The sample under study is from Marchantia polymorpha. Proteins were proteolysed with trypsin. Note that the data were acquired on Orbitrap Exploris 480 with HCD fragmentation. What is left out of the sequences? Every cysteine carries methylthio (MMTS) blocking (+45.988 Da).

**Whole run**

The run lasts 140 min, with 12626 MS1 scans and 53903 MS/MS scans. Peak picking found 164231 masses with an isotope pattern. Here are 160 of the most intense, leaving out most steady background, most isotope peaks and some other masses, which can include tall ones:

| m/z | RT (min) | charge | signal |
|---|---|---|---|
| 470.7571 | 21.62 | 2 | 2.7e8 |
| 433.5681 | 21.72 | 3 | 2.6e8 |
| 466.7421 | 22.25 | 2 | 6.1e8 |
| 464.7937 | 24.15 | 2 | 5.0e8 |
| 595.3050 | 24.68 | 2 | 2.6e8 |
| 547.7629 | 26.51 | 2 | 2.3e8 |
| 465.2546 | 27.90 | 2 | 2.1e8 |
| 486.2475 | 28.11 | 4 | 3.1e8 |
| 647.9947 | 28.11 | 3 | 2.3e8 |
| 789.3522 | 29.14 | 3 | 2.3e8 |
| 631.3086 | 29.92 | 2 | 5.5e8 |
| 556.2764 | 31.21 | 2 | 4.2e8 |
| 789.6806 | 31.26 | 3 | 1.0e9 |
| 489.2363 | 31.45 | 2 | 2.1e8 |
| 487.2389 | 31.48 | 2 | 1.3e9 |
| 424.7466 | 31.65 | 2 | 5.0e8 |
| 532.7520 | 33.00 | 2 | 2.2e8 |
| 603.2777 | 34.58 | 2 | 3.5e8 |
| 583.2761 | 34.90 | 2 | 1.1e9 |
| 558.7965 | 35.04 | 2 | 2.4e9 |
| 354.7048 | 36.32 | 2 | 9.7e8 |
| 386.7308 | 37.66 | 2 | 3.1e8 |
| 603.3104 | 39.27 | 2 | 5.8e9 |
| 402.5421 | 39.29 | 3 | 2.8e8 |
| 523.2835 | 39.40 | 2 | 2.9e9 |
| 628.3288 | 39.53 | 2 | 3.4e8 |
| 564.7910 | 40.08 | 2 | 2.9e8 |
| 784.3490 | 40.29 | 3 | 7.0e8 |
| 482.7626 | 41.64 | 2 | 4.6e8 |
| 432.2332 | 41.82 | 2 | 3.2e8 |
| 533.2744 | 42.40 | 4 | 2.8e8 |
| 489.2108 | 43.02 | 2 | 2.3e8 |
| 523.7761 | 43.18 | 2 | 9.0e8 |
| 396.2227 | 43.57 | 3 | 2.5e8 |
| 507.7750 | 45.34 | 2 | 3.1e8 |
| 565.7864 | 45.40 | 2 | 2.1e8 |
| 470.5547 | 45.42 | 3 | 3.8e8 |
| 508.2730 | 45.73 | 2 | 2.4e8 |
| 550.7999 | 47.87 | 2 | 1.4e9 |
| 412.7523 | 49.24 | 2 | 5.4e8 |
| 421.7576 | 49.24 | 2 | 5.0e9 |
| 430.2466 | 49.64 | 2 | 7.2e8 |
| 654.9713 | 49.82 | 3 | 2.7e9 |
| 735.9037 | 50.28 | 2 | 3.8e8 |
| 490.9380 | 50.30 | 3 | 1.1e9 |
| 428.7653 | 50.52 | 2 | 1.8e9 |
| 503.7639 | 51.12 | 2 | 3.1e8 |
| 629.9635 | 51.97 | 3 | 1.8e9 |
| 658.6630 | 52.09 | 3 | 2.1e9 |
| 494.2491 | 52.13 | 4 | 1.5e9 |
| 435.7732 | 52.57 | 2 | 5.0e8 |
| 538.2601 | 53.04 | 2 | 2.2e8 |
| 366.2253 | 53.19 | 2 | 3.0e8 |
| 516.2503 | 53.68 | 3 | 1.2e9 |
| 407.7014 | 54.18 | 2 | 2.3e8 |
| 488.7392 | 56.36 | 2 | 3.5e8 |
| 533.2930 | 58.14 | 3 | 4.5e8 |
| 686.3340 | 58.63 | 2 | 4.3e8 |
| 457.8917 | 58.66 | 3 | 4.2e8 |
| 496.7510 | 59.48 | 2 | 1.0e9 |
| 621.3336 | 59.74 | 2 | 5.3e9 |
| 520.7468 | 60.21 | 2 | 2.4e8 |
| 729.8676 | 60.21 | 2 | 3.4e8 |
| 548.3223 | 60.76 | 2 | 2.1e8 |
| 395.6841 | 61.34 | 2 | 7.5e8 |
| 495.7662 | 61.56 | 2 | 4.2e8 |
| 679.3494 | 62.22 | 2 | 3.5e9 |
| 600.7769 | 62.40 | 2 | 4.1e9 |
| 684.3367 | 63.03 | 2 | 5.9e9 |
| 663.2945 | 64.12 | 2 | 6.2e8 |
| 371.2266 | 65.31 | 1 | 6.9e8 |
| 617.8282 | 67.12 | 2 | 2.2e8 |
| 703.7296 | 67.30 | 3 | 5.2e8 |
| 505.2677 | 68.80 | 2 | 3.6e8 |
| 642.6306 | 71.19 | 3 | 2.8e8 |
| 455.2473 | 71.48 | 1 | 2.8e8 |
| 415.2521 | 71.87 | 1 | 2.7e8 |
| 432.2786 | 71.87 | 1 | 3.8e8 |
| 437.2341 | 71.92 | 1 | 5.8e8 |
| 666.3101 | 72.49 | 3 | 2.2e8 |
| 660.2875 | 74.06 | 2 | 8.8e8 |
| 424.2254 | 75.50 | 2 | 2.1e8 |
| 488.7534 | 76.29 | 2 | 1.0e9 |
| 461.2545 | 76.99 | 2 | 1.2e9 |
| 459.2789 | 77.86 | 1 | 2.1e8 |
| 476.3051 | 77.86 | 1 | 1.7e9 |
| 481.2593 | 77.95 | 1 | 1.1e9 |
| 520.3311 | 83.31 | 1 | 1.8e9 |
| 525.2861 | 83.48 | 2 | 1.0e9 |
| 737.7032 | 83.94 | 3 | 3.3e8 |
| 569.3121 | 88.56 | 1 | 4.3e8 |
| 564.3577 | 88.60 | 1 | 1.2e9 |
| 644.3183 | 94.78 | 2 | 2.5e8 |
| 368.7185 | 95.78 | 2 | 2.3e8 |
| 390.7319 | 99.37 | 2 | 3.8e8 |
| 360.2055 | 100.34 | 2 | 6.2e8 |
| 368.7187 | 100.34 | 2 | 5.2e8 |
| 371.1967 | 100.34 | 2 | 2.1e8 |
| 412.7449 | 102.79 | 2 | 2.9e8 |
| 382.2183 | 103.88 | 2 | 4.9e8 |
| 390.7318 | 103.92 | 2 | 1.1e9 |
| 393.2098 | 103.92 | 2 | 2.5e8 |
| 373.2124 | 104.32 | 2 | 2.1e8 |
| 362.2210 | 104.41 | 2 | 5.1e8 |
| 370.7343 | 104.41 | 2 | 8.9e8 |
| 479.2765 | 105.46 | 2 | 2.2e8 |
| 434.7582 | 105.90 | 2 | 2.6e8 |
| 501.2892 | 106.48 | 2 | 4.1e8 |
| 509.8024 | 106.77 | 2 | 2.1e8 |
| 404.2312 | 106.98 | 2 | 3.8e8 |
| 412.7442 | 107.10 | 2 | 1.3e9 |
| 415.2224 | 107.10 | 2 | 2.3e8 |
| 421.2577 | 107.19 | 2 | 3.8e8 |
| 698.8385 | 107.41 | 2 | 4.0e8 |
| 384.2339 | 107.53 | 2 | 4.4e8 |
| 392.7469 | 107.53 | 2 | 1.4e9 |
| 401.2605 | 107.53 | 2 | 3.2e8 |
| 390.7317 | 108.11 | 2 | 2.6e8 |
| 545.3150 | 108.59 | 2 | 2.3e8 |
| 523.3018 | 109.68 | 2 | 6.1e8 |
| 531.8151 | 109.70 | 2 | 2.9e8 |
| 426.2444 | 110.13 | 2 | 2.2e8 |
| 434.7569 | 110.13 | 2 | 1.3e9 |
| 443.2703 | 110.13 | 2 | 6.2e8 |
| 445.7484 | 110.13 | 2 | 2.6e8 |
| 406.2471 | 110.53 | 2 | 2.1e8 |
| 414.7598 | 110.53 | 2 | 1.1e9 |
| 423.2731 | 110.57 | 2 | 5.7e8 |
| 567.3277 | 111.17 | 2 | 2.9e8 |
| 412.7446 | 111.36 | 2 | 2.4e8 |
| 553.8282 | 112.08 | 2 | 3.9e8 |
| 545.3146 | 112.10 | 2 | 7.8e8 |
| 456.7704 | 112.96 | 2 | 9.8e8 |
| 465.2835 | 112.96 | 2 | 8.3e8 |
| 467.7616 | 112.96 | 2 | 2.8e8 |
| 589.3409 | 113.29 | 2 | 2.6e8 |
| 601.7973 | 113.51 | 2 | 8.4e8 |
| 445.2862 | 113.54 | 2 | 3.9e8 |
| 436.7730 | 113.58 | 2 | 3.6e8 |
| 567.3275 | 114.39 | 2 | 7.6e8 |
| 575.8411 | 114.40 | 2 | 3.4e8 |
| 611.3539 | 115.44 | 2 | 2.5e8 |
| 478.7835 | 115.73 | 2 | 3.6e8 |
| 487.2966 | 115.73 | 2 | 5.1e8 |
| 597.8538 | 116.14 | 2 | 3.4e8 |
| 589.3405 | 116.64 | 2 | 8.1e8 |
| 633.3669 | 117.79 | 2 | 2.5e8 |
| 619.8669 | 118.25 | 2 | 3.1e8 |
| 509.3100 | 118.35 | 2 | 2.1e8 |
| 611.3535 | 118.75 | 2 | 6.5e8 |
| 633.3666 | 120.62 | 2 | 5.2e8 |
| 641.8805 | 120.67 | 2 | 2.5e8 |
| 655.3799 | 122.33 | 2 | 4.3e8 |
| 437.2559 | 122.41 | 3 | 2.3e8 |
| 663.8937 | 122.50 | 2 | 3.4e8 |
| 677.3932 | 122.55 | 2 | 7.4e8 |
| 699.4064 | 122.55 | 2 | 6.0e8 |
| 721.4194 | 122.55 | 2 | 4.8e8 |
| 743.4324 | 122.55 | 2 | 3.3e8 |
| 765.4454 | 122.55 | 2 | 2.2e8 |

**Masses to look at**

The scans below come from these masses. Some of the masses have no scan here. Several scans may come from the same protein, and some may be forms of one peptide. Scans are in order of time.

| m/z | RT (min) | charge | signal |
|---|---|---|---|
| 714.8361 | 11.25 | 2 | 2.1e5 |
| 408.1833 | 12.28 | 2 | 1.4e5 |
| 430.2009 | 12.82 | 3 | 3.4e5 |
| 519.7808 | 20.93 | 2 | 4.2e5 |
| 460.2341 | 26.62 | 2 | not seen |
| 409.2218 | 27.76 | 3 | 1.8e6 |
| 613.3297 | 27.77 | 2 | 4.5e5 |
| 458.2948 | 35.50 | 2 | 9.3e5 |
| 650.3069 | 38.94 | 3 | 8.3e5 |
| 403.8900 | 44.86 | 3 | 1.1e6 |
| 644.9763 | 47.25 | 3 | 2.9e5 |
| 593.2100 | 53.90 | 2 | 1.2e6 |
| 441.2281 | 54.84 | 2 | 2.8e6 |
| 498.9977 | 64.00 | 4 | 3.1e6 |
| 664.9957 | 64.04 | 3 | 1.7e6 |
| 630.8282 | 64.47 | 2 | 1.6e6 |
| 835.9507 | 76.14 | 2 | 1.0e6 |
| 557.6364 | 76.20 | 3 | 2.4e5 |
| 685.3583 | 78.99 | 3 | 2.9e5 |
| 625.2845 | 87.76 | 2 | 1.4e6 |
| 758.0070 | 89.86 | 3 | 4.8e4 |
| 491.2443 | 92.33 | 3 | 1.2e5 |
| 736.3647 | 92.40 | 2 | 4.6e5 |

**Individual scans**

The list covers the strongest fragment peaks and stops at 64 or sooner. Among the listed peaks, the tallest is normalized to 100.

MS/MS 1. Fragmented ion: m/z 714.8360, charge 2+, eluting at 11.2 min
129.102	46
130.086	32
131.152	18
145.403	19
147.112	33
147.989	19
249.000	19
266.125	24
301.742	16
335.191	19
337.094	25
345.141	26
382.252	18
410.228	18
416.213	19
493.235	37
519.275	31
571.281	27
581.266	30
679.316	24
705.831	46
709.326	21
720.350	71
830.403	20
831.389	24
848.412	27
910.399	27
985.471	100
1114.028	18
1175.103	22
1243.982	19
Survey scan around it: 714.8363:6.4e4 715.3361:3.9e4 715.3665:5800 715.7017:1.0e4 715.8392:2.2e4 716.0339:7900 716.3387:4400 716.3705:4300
Interpretation: ASEGVHQGGSPSSTK
ID confidence: very high, 99%
Alternatives: none
Protein: Ubiquitin-like domain-containing protein (AXG93_285s1340, A0A176VS16)
Fragment annotation: {"129.102": "y(1)-H2O", "130.086": "y(1)-NH3", "147.112": "y(1)", "266.125": "HQ internal", "335.191": "y(3)", "345.141": "b(4)", "493.235": "y(10)^2+", "519.275": "y(5)", "571.281": "y(12)^2+", "581.266": "b(6)", "679.316": "y(14)^2+", "705.831": "p-H2O^2+", "709.326": "b(7)", "720.350": "y(8)", "830.403": "y(9)-H2O", "831.389": "y(9)-NH3", "848.412": "y(9)", "910.399": "b(10)", "985.471": "y(10)"}

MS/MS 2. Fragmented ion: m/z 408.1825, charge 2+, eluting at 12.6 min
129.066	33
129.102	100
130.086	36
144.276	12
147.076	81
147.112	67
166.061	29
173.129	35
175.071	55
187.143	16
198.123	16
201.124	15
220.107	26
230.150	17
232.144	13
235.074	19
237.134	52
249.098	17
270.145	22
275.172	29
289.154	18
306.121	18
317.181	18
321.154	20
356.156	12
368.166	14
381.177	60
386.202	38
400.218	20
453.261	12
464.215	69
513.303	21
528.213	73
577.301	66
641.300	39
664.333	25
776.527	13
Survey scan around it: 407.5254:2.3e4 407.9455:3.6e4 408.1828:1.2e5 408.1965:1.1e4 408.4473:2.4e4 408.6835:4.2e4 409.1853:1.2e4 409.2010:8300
Interpretation: SSLM[Oxidation]SM[Oxidation]K
ID confidence: high, 90%
Alternatives: none
Protein: Cellulose synthase (AXG93_702s1210, A0A176W919)
Fragment annotation: {"129.102": "y(1)-H2O", "130.086": "y(1)-NH3", "147.076": "a(2)", "147.112": "y(1)", "175.071": "b(2)", "230.150": "y(2)-CH4SO", "270.145": "b(3)-H2O", "289.154": "y(5)-CH4SO^2+", "317.181": "y(3)-CH4SO", "321.154": "y(5)^2+", "356.156": "y(6)-NH3^2+", "381.177": "y(3)", "464.215": "y(4)-CH4SO", "528.213": "y(4)", "577.301": "y(5)-CH4SO", "641.300": "y(5)", "664.333": "y(6)-CH4SO"}

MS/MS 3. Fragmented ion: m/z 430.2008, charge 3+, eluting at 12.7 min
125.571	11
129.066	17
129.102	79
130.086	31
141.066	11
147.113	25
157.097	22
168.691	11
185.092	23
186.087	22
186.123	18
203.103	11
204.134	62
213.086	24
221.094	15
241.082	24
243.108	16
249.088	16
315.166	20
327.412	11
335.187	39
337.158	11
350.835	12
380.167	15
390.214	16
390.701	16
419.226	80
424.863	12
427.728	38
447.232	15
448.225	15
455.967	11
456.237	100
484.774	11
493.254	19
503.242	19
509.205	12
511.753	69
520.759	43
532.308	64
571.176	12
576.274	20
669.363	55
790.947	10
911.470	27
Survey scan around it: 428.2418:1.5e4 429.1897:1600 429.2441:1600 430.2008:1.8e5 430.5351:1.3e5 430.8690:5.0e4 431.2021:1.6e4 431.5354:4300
Interpretation: M[Oxidation]TEGGQHLSQGK
ID confidence: very high, 99%
Alternatives: none
Protein: Cellulose synthase (AXG93_702s1210, A0A176W919)
Fragment annotation: {"129.102": "y(1)-H2O", "130.086": "y(1)-NH3", "147.113": "y(1)", "185.092": "b(2)-CH4SO", "186.087": "GQ internal", "186.123": "y(2)-H2O", "204.134": "y(2)", "221.094": "a(2)", "243.108": "GGQ internal", "249.088": "b(2)", "315.166": "y(3)-NH3", "335.187": "y(6)^2+", "380.167": "GGQH internal", "390.214": "y(7)-H2O^2+", "390.701": "y(7)-NH3^2+", "419.226": "y(4)", "427.728": "y(8)^2+", "447.232": "y(9)-H2O^2+", "456.237": "y(9)^2+", "511.753": "y(10)-H2O^2+", "520.759": "y(10)^2+", "532.308": "y(5)", "669.363": "y(6)", "911.470": "y(9)"}

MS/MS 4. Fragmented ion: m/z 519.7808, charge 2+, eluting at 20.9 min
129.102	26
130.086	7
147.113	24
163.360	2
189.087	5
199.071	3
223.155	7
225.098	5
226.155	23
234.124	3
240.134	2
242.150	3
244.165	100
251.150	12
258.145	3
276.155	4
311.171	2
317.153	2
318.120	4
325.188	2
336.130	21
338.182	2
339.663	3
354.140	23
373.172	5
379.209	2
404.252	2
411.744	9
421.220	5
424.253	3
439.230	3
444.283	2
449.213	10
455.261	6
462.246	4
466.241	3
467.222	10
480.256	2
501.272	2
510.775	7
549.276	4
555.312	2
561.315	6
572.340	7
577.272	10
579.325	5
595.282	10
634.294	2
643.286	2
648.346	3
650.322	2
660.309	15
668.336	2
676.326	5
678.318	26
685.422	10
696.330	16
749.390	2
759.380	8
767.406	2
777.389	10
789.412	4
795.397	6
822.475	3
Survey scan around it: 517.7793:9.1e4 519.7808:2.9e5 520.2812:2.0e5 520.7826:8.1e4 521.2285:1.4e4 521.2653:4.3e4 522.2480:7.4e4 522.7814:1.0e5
Interpretation: ESHIQTVPK
ID confidence: very high, 99%
Alternatives: none
Protein: Ubiquitin-like domain-containing protein (AXG93_285s1340, A0A176VS16)
Fragment annotation: {"129.102": "y(1)-H2O", "130.086": "y(1)-NH3", "147.113": "y(1)", "189.087": "a(2)", "199.071": "b(2)-H2O", "223.155": "HI-CO internal", "225.098": "SH internal", "226.155": "y(2)-H2O", "242.150": "IQ internal", "244.165": "y(2)", "251.150": "HI internal", "336.130": "b(3)-H2O", "338.182": "SHI internal", "339.663": "b(6)-H2O^2+", "354.140": "b(3)", "379.209": "HIQ internal", "411.744": "y(7)^2+", "439.230": "a(4)", "444.283": "y(4)", "449.213": "b(4)-H2O", "455.261": "y(8)^2+", "466.241": "SHIQ internal", "467.222": "b(4)", "480.256": "HIQT internal", "510.775": "p-H2O^2+", "555.312": "y(5)-NH3", "572.340": "y(5)", "577.272": "b(5)-H2O", "595.282": "b(5)", "668.336": "a(6)", "678.318": "b(6)-H2O", "685.422": "y(6)", "696.330": "b(6)", "767.406": "a(7)", "777.389": "b(7)-H2O", "795.397": "b(7)", "822.475": "y(7)"}

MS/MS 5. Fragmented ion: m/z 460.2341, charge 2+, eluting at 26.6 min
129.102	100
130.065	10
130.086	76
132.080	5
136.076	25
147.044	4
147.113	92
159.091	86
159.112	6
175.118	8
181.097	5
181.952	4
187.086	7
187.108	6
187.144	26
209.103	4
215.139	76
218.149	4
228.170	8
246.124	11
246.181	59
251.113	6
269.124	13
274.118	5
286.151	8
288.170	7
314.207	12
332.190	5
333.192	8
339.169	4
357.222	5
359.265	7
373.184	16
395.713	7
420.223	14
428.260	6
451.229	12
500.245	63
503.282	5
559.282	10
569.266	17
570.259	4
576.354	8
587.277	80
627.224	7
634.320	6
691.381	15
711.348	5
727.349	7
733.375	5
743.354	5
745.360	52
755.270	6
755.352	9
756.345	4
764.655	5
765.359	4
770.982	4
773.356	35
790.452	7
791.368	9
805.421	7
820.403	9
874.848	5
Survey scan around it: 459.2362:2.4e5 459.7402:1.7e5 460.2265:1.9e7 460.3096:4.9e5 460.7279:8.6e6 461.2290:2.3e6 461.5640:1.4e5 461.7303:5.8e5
Interpretation: ERVDSWK
ID confidence: high, 95%
Alternatives: none
Protein: Cellulose synthase (AXG93_702s1210, A0A176W919)
Fragment annotation: {"129.102": "y(1)-H2O", "130.086": "y(1)-NH3", "147.113": "y(1)", "159.091": "immonium W", "246.124": "SW-CO internal", "269.124": "b(2)-NH3", "274.118": "SW internal", "286.151": "b(2)", "333.192": "y(2)", "357.222": "a(3)", "395.713": "y(6)^2+", "420.223": "y(3)", "451.229": "p-H2O^2+", "500.245": "b(4)", "559.282": "a(5)", "569.266": "b(5)-H2O", "587.277": "b(5)", "634.320": "y(5)", "745.360": "a(6)", "755.352": "b(6)-H2O", "773.356": "b(6)"}

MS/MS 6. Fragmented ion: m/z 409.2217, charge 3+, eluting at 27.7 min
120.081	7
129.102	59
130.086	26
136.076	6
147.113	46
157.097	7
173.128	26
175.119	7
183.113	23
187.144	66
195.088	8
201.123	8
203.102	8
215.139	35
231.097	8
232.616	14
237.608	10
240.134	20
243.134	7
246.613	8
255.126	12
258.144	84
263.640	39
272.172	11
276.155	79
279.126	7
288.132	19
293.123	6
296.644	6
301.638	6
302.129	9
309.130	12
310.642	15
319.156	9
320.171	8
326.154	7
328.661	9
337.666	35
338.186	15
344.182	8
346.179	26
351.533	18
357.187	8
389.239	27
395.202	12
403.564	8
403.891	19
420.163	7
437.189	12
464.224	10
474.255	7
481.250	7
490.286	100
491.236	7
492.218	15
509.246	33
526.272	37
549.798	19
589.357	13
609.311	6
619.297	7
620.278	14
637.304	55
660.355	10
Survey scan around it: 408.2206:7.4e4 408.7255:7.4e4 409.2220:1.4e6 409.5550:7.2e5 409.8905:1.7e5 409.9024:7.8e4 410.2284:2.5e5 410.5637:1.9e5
Interpretation: SLHGNQVTIEK
ID confidence: very high, 99%
Alternatives: none
Protein: Ubiquitin-like domain-containing protein (AXG93_285s1340, A0A176VS16)
Fragment annotation: {"129.102": "y(1)-H2O", "130.086": "y(1)-NH3", "147.113": "y(1)", "173.128": "a(2)", "183.113": "b(2)-H2O", "187.144": "TI-CO internal", "195.088": "HG internal", "201.123": "b(2)", "215.139": "TI internal", "243.134": "IE internal", "246.613": "b(5)-NH3^2+", "255.126": "b(5)^2+", "258.144": "y(2)-H2O", "276.155": "y(2)", "309.130": "HGN internal", "310.642": "b(6)-NH3^2+", "319.156": "b(6)^2+", "320.171": "b(3)-H2O", "338.186": "b(3)", "344.182": "TIE internal", "389.239": "y(3)", "395.202": "b(4)", "437.189": "HGNQ internal", "481.250": "a(5)", "490.286": "y(4)", "491.236": "b(5)-H2O", "492.218": "b(5)-NH3", "509.246": "b(5)", "589.357": "y(5)", "609.311": "a(6)", "619.297": "b(6)-H2O", "620.278": "b(6)-NH3", "637.304": "b(6)"}

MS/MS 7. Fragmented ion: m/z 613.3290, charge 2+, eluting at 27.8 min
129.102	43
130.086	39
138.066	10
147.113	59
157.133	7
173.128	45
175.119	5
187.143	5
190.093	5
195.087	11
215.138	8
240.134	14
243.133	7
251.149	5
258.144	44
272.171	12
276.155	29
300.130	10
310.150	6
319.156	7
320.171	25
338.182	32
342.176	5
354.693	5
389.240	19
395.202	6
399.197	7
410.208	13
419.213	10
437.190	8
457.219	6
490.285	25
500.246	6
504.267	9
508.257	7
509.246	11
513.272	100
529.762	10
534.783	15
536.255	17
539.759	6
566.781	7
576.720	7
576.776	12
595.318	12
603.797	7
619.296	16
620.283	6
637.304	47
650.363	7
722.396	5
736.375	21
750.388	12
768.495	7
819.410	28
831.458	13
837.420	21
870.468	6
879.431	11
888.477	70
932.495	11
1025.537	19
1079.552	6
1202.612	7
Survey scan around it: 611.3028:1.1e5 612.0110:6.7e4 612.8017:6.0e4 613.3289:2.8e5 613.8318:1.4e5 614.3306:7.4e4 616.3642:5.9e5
Same neutral mass as scan 6, at another charge and at about the same time. Recurring here: that scan's b(4), b(5), b(6), b(6)^2+, y(1), y(2), y(3) and y(4).
Interpretation: SLHGNQVTIEK
ID confidence: very high, 99%
Alternatives: none
Protein: Ubiquitin-like domain-containing protein (AXG93_285s1340, A0A176VS16)
Fragment annotation: {"129.102": "y(1)-H2O", "130.086": "y(1)-NH3", "147.113": "y(1)", "173.128": "a(2)", "187.143": "TI-CO internal", "195.087": "HG internal", "215.138": "TI internal", "243.133": "IE internal", "251.149": "LH internal", "258.144": "y(2)-H2O", "276.155": "y(2)", "300.130": "GNQ internal", "310.150": "b(6)-H2O^2+", "319.156": "b(6)^2+", "320.171": "b(3)-H2O", "338.182": "b(3)", "342.176": "NQV internal", "389.240": "y(3)", "395.202": "b(4)", "399.197": "GNQV internal", "410.208": "b(8)-H2O^2+", "419.213": "b(8)^2+", "437.190": "HGNQ internal", "490.285": "y(4)", "504.267": "y(9)-H2O^2+", "509.246": "b(5)", "513.272": "y(9)^2+", "619.296": "b(6)-H2O", "620.283": "b(6)-NH3", "637.304": "b(6)", "736.375": "b(7)", "819.410": "b(8)-H2O", "831.458": "y(7)", "837.420": "b(8)", "870.468": "y(8)-H2O", "888.477": "y(8)", "932.495": "b(9)-H2O", "1025.537": "y(9)", "1079.552": "b(10)"}

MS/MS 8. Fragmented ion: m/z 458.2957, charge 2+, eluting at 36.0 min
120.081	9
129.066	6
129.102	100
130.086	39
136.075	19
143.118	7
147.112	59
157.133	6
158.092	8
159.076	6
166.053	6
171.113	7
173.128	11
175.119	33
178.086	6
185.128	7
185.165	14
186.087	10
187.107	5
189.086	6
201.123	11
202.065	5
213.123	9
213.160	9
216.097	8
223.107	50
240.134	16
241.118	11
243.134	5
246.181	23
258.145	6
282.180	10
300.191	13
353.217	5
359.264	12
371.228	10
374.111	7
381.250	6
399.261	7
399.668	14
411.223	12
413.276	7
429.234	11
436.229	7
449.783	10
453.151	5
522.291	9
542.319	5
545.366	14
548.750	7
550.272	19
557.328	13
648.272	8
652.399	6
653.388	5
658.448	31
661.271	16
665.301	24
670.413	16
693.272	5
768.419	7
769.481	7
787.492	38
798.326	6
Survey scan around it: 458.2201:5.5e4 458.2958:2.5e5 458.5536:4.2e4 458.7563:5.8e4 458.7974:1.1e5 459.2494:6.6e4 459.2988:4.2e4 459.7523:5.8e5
Interpretation: KEISVLVK
ID confidence: very high, 99%
Alternatives: none
Protein: Ubiquitin-like domain-containing protein (AXG93_285s1340, A0A176VS16)
Fragment annotation: {"129.102": "y(1)-H2O", "130.086": "y(1)-NH3", "147.112": "y(1)", "240.134": "b(2)-H2O", "241.118": "b(2)-NH3", "246.181": "y(2)", "258.145": "b(2)", "282.180": "ISV-H2O internal", "300.191": "ISV internal", "353.217": "b(3)-H2O", "359.264": "y(3)", "371.228": "b(3)", "399.261": "SVLV internal", "413.276": "ISVL internal", "429.234": "EISV internal", "449.783": "p-NH3^2+", "545.366": "y(5)", "557.328": "b(5)", "652.399": "b(6)-H2O", "653.388": "b(6)-NH3", "658.448": "y(6)", "670.413": "b(6)", "769.481": "b(7)", "787.492": "y(7)"}

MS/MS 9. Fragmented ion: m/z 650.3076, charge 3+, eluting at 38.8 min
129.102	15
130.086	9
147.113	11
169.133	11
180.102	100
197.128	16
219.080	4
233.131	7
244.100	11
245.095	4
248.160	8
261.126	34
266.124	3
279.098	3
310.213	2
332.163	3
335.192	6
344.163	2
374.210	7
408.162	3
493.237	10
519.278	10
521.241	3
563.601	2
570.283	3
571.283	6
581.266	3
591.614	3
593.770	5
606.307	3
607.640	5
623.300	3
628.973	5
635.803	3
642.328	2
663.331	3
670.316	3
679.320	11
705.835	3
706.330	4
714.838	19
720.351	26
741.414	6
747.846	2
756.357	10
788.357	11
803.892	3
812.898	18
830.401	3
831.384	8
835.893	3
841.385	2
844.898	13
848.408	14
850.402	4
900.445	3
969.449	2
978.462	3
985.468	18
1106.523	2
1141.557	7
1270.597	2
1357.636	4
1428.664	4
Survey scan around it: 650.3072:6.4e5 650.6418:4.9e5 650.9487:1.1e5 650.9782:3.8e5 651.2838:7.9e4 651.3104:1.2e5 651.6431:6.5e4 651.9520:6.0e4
Compared with scan 1, this peptide measures about 520.24 Da heavier. Shared peaks include that scan's y(1), y(3), y(5), y(8), y(9), y(10), y(10)^2+ and y(12)^2+.
Interpretation: LM[Oxidation]LM[Oxidation]ASEGVHQGGSPSSTK
ID confidence: very high, 99%
Alternatives: none
Protein: Ubiquitin-like domain-containing protein (AXG93_285s1340, A0A176VS16)
Fragment annotation: {"129.102": "y(1)-H2O", "130.086": "y(1)-NH3", "147.113": "y(1)", "197.128": "b(2)-CH4SO", "219.080": "M[Oxidation]A internal", "233.131": "a(2)", "248.160": "y(2)", "261.126": "b(2)", "266.124": "HQ internal", "310.213": "b(3)-CH4SO", "332.163": "LM[Oxidation]A internal", "335.192": "y(3)", "374.210": "b(3)", "408.162": "M[Oxidation]LM[Oxidation] internal", "493.237": "y(10)^2+", "519.278": "y(5)", "521.241": "b(4)", "563.601": "y(17)^3+", "571.283": "y(12)^2+", "606.307": "y(6)", "628.973": "p-CH4SO^3+", "635.803": "y(13)^2+", "663.331": "y(7)", "670.316": "y(14)-H2O^2+", "679.320": "b(6)", "705.835": "y(15)-H2O^2+", "706.330": "y(15)-NH3^2+", "714.838": "y(15)^2+", "720.351": "y(8)", "756.357": "y(16)-CH4SO^2+", "788.357": "y(16)^2+", "812.898": "y(17)-CH4SO^2+", "830.401": "y(9)-H2O", "831.384": "y(9)-NH3", "835.893": "y(17)-H2O^2+", "844.898": "y(17)^2+", "848.408": "y(9)", "900.445": "b(9)-CH4SO", "985.468": "y(10)", "1141.557": "y(12)", "1270.597": "y(13)", "1357.636": "y(14)", "1428.664": "y(15)"}

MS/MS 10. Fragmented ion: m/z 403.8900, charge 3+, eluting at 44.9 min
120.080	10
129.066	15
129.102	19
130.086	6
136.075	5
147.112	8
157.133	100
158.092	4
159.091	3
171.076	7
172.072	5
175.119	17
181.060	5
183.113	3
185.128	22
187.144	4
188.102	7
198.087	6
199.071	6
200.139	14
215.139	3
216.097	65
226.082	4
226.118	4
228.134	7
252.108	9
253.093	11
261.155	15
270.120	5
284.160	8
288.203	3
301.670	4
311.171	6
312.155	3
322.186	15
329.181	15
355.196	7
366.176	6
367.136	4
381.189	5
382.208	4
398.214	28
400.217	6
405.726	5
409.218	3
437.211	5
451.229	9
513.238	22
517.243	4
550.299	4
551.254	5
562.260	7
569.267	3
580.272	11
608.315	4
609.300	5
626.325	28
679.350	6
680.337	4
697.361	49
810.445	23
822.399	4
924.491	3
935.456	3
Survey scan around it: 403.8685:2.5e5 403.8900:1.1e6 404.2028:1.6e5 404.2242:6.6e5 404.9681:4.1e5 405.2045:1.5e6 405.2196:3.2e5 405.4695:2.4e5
Interpretation: ALTNLALDHNK
ID confidence: very high, 99%
Alternatives: none
Protein: Ubiquitin-like domain-containing protein (AXG93_285s1340, A0A176VS16)
Fragment annotation: {"129.102": "y(1)-H2O", "130.086": "y(1)-NH3", "147.112": "y(1)", "157.133": "a(2)", "185.128": "b(2)", "187.144": "LT-CO internal", "188.102": "TN-CO internal", "198.087": "TN-H2O internal", "200.139": "NL-CO internal", "215.139": "LT internal", "216.097": "TN internal", "228.134": "NL internal", "252.108": "HN internal", "253.093": "DH internal", "261.155": "y(2)", "311.171": "LTN-H2O internal", "329.181": "LTN internal", "366.176": "LDH internal", "367.136": "DHN internal", "381.189": "y(3)-NH3", "382.208": "b(4)-H2O", "398.214": "y(3)", "400.217": "b(4)", "405.726": "y(7)^2+", "437.211": "ALDH internal", "513.238": "y(4)", "608.315": "y(5)-H2O", "609.300": "y(5)-NH3", "626.325": "y(5)", "679.350": "y(6)-H2O", "680.337": "y(6)-NH3", "697.361": "y(6)", "810.445": "y(7)", "924.491": "y(8)"}

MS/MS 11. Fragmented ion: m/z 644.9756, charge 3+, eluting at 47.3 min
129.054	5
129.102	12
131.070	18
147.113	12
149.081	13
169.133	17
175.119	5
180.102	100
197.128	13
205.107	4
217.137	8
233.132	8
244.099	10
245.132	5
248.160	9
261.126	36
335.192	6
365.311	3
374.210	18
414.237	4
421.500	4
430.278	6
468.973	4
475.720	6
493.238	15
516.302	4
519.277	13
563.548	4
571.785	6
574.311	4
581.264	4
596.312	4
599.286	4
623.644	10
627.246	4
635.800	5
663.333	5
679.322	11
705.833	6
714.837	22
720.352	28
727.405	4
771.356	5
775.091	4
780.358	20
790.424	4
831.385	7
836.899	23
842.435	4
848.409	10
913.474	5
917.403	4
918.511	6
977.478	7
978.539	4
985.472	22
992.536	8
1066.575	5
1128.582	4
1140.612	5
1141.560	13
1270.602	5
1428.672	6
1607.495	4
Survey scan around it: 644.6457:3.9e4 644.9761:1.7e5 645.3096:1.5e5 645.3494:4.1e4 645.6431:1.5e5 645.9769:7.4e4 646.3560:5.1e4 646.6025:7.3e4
Against scan 9, this peptide measures about 16.00 Da lighter. Recurring here: that scan's y(5), y(8), y(9), y(10), y(10)^2+, y(12), y(15) and y(15)^2+. Shifted by that mass, divided by the ion's charge: scan 9's y(16)^2+ to 780.358, y(17)^2+ to 836.899.
Interpretation: LM[Oxidation]LMASEGVHQGGSPSSTK
ID confidence: very high, 99%
Alternatives: none
Protein: Ubiquitin-like domain-containing protein (AXG93_285s1340, A0A176VS16)
Fragment annotation: {"129.102": "y(1)-H2O", "147.113": "y(1)", "197.128": "b(2)-CH4SO", "217.137": "LM-CO internal", "233.132": "a(2)", "245.132": "LM internal", "248.160": "y(2)", "261.126": "b(2)", "335.192": "y(3)", "374.210": "b(3)", "493.238": "y(10)^2+", "519.277": "y(5)", "623.644": "p-CH4SO^3+", "635.800": "b(12)^2+", "679.322": "y(14)^2+", "705.833": "y(15)-H2O^2+", "714.837": "y(15)^2+", "720.352": "y(8)", "771.356": "y(16)-H2O^2+", "780.358": "y(16)^2+", "836.899": "y(17)^2+", "848.409": "y(9)", "985.472": "y(10)", "1141.560": "y(12)", "1270.602": "b(12)", "1428.672": "y(15)"}

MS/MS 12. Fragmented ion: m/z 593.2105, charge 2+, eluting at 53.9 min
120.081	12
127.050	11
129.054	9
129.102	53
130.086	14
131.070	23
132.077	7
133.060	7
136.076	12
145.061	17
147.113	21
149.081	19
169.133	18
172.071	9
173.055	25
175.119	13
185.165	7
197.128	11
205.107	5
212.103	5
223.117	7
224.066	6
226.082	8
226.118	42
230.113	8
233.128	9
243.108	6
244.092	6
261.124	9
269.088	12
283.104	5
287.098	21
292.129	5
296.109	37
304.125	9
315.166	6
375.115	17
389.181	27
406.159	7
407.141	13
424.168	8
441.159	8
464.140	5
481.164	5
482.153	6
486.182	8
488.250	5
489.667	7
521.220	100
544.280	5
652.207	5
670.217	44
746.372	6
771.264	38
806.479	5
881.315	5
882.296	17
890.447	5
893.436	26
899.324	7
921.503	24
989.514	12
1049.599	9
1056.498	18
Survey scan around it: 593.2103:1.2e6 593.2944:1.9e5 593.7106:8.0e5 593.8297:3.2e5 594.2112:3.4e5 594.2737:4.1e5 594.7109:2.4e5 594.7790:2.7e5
Interpretation: DGNQTCPQCK
ID confidence: very high, 99%
Alternatives: none
Protein: Cellulose synthase (AXG93_702s1210, A0A176W919)
Fragment annotation: {"129.102": "y(1)-H2O", "130.086": "y(1)-NH3", "145.061": "a(2)", "147.113": "y(1)", "172.071": "GN internal", "173.055": "b(2)", "212.103": "QT-H2O internal", "226.118": "PQ internal", "230.113": "QT internal", "243.108": "NQ internal", "269.088": "b(3)-H2O", "287.098": "b(3)", "296.109": "y(2)", "375.115": "CPQ internal", "406.159": "y(3)-H2O", "407.141": "y(3)-NH3", "424.168": "y(3)", "441.159": "y(7)-H2O^2+", "521.220": "y(4)", "670.217": "y(5)", "771.264": "y(6)", "881.315": "y(7)-H2O", "882.296": "y(7)-NH3", "899.324": "y(7)"}

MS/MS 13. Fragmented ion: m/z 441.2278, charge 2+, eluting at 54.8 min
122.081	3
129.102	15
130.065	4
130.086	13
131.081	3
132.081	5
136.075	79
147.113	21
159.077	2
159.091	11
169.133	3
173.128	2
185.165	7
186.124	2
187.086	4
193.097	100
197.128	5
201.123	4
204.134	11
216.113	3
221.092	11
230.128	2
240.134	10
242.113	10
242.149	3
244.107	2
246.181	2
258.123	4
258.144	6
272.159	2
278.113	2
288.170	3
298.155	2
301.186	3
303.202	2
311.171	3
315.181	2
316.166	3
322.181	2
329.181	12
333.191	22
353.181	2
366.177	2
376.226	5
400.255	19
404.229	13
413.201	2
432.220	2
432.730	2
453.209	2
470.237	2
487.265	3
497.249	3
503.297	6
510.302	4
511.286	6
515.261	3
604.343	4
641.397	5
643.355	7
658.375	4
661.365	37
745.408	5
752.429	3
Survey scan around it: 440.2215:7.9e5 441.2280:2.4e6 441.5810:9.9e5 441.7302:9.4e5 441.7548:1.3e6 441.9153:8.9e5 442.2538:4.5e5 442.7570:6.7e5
Interpretation: GYGTVAWK
ID confidence: very high, 99%
Alternatives: none
Protein: Cellulose synthase (AXG93_702s1210, A0A176W919)
Fragment annotation: {"129.102": "y(1)-H2O", "130.086": "y(1)-NH3", "131.081": "GT-CO internal", "136.075": "immonium Y", "147.113": "y(1)", "159.077": "GT internal", "159.091": "immonium W", "173.128": "TV-CO internal", "193.097": "a(2)", "201.123": "TV internal", "221.092": "b(2)", "230.128": "AW-CO internal", "240.134": "GTV-H2O internal", "258.123": "AW internal", "258.144": "GTV internal", "272.159": "TVA internal", "278.113": "b(3)", "315.181": "y(2)-H2O", "316.166": "y(2)-NH3", "322.181": "y(6)-H2O^2+", "329.181": "GTVA internal", "333.191": "y(2)", "404.229": "y(3)", "432.220": "p-H2O^2+", "503.297": "y(4)", "604.343": "y(5)", "643.355": "y(6)-H2O", "661.365": "y(6)"}

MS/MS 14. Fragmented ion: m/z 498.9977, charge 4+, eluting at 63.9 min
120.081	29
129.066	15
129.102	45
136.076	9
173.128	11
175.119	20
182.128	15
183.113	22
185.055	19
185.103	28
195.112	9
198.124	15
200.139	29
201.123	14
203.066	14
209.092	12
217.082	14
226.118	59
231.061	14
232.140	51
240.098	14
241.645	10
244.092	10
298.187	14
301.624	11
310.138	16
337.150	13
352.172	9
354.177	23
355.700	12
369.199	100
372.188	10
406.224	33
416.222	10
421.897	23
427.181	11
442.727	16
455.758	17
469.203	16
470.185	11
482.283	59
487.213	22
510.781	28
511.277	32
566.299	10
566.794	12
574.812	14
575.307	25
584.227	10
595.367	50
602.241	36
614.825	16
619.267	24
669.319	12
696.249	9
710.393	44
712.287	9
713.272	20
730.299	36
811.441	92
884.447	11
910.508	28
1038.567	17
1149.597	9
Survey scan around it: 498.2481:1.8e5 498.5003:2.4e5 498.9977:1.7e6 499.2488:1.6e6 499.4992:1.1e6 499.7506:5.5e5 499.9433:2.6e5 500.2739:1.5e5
Interpretation: DDKQDQPQQVTDLLHGR
ID confidence: very high, 99%
Alternatives: none
Protein: Cellulose synthase (AXG93_702s1210, A0A176W919)
Fragment annotation: {"173.128": "VT-CO internal", "175.119": "y(1)", "183.113": "VT-H2O internal", "185.103": "y(3)^2+", "198.124": "QP-CO internal", "201.123": "VT internal", "203.066": "a(2)", "217.082": "TD internal", "226.118": "QP internal", "231.061": "b(2)", "232.140": "y(2)", "241.645": "y(4)^2+", "244.092": "QD internal", "298.187": "y(5)^2+", "301.624": "b(5)^2+", "352.172": "y(3)-NH3", "354.177": "QPQ internal", "355.700": "y(6)^2+", "369.199": "y(3)", "372.188": "DKQ internal", "406.224": "y(7)^2+", "421.897": "y(11)^3+", "455.758": "y(8)^2+", "469.203": "b(4)-H2O", "470.185": "b(4)-NH3", "482.283": "y(4)", "487.213": "b(4)", "510.781": "y(9)-H2O^2+", "511.277": "y(9)-NH3^2+", "574.812": "y(10)-H2O^2+", "575.307": "y(10)-NH3^2+", "584.227": "b(5)-H2O", "595.367": "y(5)", "602.241": "b(5)", "669.319": "PQQVTD internal", "710.393": "y(6)", "712.287": "b(6)-H2O", "713.272": "b(6)-NH3", "730.299": "b(6)", "811.441": "y(7)", "910.508": "y(8)", "1038.567": "y(9)", "1149.597": "y(10)-NH3"}

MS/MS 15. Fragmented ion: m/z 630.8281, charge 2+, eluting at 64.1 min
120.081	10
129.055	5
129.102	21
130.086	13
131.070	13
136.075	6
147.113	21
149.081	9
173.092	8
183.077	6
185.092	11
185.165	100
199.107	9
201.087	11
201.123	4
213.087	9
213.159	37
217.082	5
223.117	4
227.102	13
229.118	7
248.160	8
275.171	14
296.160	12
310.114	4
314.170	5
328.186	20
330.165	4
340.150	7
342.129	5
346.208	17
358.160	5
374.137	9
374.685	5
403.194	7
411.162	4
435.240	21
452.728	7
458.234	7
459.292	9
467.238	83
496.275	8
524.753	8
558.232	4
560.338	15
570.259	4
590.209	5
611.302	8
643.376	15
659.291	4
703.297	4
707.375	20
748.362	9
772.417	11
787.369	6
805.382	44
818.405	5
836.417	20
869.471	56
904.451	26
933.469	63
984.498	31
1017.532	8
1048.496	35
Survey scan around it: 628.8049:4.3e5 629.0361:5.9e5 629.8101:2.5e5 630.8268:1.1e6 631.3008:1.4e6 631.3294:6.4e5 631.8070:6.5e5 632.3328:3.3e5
Interpretation: VLDPEM[Oxidation]TLAGAK
ID confidence: very high, 99%
Alternatives: none
Protein: Ubiquitin-like domain-containing protein (AXG93_285s1340, A0A176VS16)
Fragment annotation: {"129.102": "y(1)-H2O", "130.086": "y(1)-NH3", "147.113": "y(1)", "185.092": "DP-CO internal", "185.165": "a(2)", "199.107": "PE-CO internal", "201.123": "y(2)-NH3", "213.087": "DP internal", "213.159": "b(2)", "227.102": "PE internal", "229.118": "LD internal", "275.171": "y(3)", "328.186": "b(3)", "342.129": "DPE internal", "346.208": "y(4)", "374.137": "PEM[Oxidation] internal", "435.240": "y(9)-CH4SO^2+", "458.234": "y(9)-H2O^2+", "459.292": "y(5)", "467.238": "y(9)^2+", "524.753": "y(10)^2+", "560.338": "y(6)", "643.376": "y(7)-CH4SO", "707.375": "y(7)", "772.417": "y(8)-CH4SO", "818.405": "y(8)-H2O", "836.417": "y(8)", "869.471": "y(9)-CH4SO", "933.469": "y(9)", "984.498": "y(10)-CH4SO", "1048.496": "y(10)"}

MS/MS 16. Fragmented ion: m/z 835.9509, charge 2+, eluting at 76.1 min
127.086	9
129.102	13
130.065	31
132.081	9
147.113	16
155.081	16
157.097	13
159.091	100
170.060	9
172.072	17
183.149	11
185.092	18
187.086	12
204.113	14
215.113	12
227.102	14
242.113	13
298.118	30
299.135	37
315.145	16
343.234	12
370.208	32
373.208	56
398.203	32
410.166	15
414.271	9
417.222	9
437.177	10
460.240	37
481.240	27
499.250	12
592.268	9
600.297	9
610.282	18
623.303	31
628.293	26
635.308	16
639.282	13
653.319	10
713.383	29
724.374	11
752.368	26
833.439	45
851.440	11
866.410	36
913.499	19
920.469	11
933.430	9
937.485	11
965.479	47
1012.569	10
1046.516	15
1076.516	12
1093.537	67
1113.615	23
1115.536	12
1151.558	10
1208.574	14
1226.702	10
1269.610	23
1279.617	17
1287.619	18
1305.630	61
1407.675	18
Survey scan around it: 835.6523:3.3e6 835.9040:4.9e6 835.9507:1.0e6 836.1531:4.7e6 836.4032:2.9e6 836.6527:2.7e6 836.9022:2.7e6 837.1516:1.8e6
Interpretation: SGAQTLTVSLPSDAPVK
ID confidence: high, 90%
Alternatives: none
Protein: Ubiquitin-like domain-containing protein (AXG93_285s1340, A0A176VS16)
Fragment annotation: {"129.102": "y(1)-H2O", "147.113": "y(1)", "343.234": "y(3)", "414.271": "y(4)", "713.383": "y(7)", "913.499": "y(9)", "1012.569": "y(10)", "1113.615": "y(11)", "1226.702": "y(12)"}

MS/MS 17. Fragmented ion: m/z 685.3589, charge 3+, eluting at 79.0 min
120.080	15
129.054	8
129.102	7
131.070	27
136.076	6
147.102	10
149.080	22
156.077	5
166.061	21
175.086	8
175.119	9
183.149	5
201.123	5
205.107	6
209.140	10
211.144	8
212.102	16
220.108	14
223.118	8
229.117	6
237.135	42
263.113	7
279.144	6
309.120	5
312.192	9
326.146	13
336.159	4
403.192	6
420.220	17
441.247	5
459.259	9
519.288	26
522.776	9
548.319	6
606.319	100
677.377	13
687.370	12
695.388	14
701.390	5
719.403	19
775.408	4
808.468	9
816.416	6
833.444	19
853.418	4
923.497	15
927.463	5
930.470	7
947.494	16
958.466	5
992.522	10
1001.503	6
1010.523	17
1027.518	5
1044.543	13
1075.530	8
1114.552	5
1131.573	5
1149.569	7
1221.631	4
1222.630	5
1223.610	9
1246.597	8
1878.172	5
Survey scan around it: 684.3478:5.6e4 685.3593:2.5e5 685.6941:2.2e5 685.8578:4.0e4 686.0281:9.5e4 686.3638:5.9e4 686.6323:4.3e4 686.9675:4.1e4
Interpretation: VHPLTFIDSPNNLSVSSAR
ID confidence: very high, 99%
Alternatives: none
Protein: Cellulose synthase (AXG93_702s1210, A0A176W919)
Fragment annotation: {"120.080": "immonium F", "175.119": "y(1)", "183.149": "PL-CO internal", "201.123": "LS internal", "209.140": "a(2)", "211.144": "PL internal", "212.102": "PN internal", "229.117": "ID internal", "237.135": "b(2)", "312.192": "PLT internal", "326.146": "PNN internal", "403.192": "y(4)-NH3", "420.220": "y(4)", "459.259": "PLTF internal", "519.288": "y(5)", "522.776": "y(10)^2+", "548.319": "b(5)", "606.319": "y(6)", "677.377": "b(6)-H2O", "687.370": "PLTFID internal", "695.388": "b(6)", "701.390": "y(7)-H2O", "719.403": "y(7)", "808.468": "b(7)", "816.416": "y(8)-NH3", "833.444": "y(8)", "923.497": "b(8)", "930.470": "y(9)-NH3", "947.494": "y(9)", "992.522": "b(9)-H2O", "1010.523": "b(9)", "1027.518": "y(10)-NH3", "1044.543": "y(10)", "1114.552": "y(11)-NH3", "1131.573": "y(11)", "1221.631": "b(11)", "1222.630": "b(11) iso1", "1246.597": "y(12)"}

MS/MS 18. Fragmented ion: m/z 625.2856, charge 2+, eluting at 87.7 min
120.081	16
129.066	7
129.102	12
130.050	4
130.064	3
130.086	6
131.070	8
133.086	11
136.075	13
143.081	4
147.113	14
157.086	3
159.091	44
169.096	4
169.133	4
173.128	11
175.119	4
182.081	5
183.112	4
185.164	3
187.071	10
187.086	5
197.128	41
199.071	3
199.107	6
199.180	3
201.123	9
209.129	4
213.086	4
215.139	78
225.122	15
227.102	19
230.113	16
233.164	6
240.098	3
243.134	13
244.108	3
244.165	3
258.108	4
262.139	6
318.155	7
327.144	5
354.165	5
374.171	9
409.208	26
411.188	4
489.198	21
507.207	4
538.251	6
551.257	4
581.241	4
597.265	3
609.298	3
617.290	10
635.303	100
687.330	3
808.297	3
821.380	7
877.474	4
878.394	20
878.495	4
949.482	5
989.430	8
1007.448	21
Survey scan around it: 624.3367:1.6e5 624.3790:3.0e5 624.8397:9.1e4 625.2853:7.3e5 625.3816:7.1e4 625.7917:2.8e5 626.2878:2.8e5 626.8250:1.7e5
Interpretation: EIEGWPEFDK
ID confidence: high, 90%
Alternatives: none
Protein: Ubiquitin-like domain-containing protein (AXG93_285s1340, A0A176VS16)
Fragment annotation: {"120.081": "immonium F", "129.102": "y(1)-H2O", "130.086": "y(1)-NH3", "147.113": "y(1)", "159.091": "immonium W", "187.071": "EG internal", "199.107": "PE-CO internal", "215.139": "a(2)", "225.122": "b(2)-H2O", "227.102": "PE internal", "243.134": "b(2)", "244.108": "GW internal", "262.139": "y(2)", "318.155": "y(5)^2+", "354.165": "b(3)-H2O", "374.171": "PEF internal", "409.208": "y(3)", "489.198": "PEFD internal", "538.251": "y(4)", "597.265": "b(5)-H2O", "617.290": "y(5)-H2O", "635.303": "y(5)", "821.380": "y(6)", "989.430": "y(8)-H2O", "1007.448": "y(8)"}

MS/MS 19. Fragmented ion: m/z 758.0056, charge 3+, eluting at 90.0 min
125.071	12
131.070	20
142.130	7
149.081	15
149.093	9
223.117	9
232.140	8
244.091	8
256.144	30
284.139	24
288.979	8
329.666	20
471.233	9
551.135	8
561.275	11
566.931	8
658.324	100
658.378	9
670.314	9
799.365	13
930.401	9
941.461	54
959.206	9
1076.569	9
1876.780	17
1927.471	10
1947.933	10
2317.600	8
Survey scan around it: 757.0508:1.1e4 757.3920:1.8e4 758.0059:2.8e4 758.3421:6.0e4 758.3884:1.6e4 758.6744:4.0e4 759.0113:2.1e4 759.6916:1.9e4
Interpretation: VPEEGWTMQDGTPWPGNNTR
ID confidence: high, 90%
Alternatives: none
Protein: Cellulose synthase (AXG93_702s1210, A0A176W919)
Fragment annotation: {"244.091": "QD internal", "256.144": "PW-CO internal", "284.139": "PW internal", "329.666": "y(6)^2+", "471.233": "y(8)^2+", "561.275": "y(5)", "658.324": "y(6)", "799.365": "b(7)", "930.401": "b(8)", "941.461": "y(8)"}

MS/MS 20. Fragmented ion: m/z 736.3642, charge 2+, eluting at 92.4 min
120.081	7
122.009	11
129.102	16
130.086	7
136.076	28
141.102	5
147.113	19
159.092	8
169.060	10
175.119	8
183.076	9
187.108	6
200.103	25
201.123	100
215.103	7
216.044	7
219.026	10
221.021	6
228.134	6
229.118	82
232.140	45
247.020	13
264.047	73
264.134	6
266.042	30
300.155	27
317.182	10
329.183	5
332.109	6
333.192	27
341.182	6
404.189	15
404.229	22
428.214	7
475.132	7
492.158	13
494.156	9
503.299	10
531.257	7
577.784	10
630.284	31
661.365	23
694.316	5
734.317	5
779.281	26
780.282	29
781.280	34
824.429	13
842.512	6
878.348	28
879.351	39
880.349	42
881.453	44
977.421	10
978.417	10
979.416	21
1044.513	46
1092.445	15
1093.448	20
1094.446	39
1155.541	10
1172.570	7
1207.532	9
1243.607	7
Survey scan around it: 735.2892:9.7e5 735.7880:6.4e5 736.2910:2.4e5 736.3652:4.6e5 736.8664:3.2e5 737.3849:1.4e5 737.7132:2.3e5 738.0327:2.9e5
Against scan 13, the neutral mass is about 590.27 Da heavier. Shared peaks include that scan's y(1), y(2), y(3), y(4) and y(6).
Interpretation: DLAQYGYGTVAWK
ID confidence: very high, 99%
Alternatives: none
Protein: Cellulose synthase (AXG93_702s1210, A0A176W919)
Fragment annotation: {"129.102": "y(1)-H2O", "130.086": "y(1)-NH3", "136.076": "immonium Y", "147.113": "y(1)", "159.092": "immonium W", "200.103": "AQ internal", "201.123": "a(2)", "229.118": "b(2)", "300.155": "b(3)", "329.183": "GTVA internal", "333.192": "y(2)", "404.229": "y(3)", "428.214": "b(4)", "503.299": "y(4)", "577.784": "y(10)-H2O^2+", "630.284": "b(6)-H2O", "661.365": "y(6)", "824.429": "y(7)", "881.453": "y(8)", "1044.513": "y(9)", "1155.541": "y(10)-NH3", "1172.570": "y(10)", "1243.607": "y(11)"}

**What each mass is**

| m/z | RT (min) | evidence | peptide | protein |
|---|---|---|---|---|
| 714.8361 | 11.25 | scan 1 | ASEGVHQGGSPSSTK | Ubiquitin-like domain-containing protein (A0A176VS16) |
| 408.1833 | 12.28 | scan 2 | SSLM[Oxidation]SM[Oxidation]K | Cellulose synthase (A0A176W919) |
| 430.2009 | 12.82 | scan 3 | M[Oxidation]TEGGQHLSQGK | Cellulose synthase (A0A176W919) |
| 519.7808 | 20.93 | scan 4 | ESHIQTVPK | Ubiquitin-like domain-containing protein (A0A176VS16) |
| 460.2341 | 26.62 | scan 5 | ERVDSWK | Cellulose synthase (A0A176W919) |
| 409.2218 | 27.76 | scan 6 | SLHGNQVTIEK | Ubiquitin-like domain-containing protein (A0A176VS16) |
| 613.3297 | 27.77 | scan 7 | SLHGNQVTIEK | Ubiquitin-like domain-containing protein (A0A176VS16) |
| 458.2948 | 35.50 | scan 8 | KEISVLVK | Ubiquitin-like domain-containing protein (A0A176VS16) |
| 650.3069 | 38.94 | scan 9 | LM[Oxidation]LM[Oxidation]ASEGVHQGGSPSSTK | Ubiquitin-like domain-containing protein (A0A176VS16) |
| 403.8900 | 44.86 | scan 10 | ALTNLALDHNK | Ubiquitin-like domain-containing protein (A0A176VS16) |
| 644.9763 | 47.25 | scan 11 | LM[Oxidation]LMASEGVHQGGSPSSTK | Ubiquitin-like domain-containing protein (A0A176VS16) |
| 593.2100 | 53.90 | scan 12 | DGNQTCPQCK | Cellulose synthase (A0A176W919) |
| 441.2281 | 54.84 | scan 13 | GYGTVAWK | Cellulose synthase (A0A176W919) |
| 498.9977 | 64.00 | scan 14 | DDKQDQPQQVTDLLHGR | Cellulose synthase (A0A176W919) |
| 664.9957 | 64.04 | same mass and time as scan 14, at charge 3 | DDKQDQPQQVTDLLHGR | Cellulose synthase (A0A176W919) |
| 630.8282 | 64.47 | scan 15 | VLDPEM[Oxidation]TLAGAK | Ubiquitin-like domain-containing protein (A0A176VS16) |
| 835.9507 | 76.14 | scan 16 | SGAQTLTVSLPSDAPVK | Ubiquitin-like domain-containing protein (A0A176VS16) |
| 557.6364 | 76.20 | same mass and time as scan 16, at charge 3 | SGAQTLTVSLPSDAPVK | Ubiquitin-like domain-containing protein (A0A176VS16) |
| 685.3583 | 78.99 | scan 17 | VHPLTFIDSPNNLSVSSAR | Cellulose synthase (A0A176W919) |
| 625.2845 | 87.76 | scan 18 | EIEGWPEFDK | Ubiquitin-like domain-containing protein (A0A176VS16) |
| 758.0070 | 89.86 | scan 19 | VPEEGWTMQDGTPWPGNNTR | Cellulose synthase (A0A176W919) |
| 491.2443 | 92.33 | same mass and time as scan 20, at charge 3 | DLAQYGYGTVAWK | Cellulose synthase (A0A176W919) |
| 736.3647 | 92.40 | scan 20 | DLAQYGYGTVAWK | Cellulose synthase (A0A176W919) |

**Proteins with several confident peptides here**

- Scans 1, 4, 6, 7, 8, 9, 10, 11, 15, 16 and 18: 9 peptides of Ubiquitin-like domain-containing protein (AXG93_285s1340, A0A176VS16). These scans cover residues 10-34, 59-70, 77-95, 139-147, 204-214, 325-335 and 338-347 of its 380 residues.
- Scans 2, 3, 5, 12, 13, 14, 17, 19 and 20: 9 peptides of Cellulose synthase (AXG93_702s1210, A0A176W919). These scans cover residues 75-84, 116-132, 194-212, 219-238, 248-259, 499-518 and 739-745 of its 1108 residues.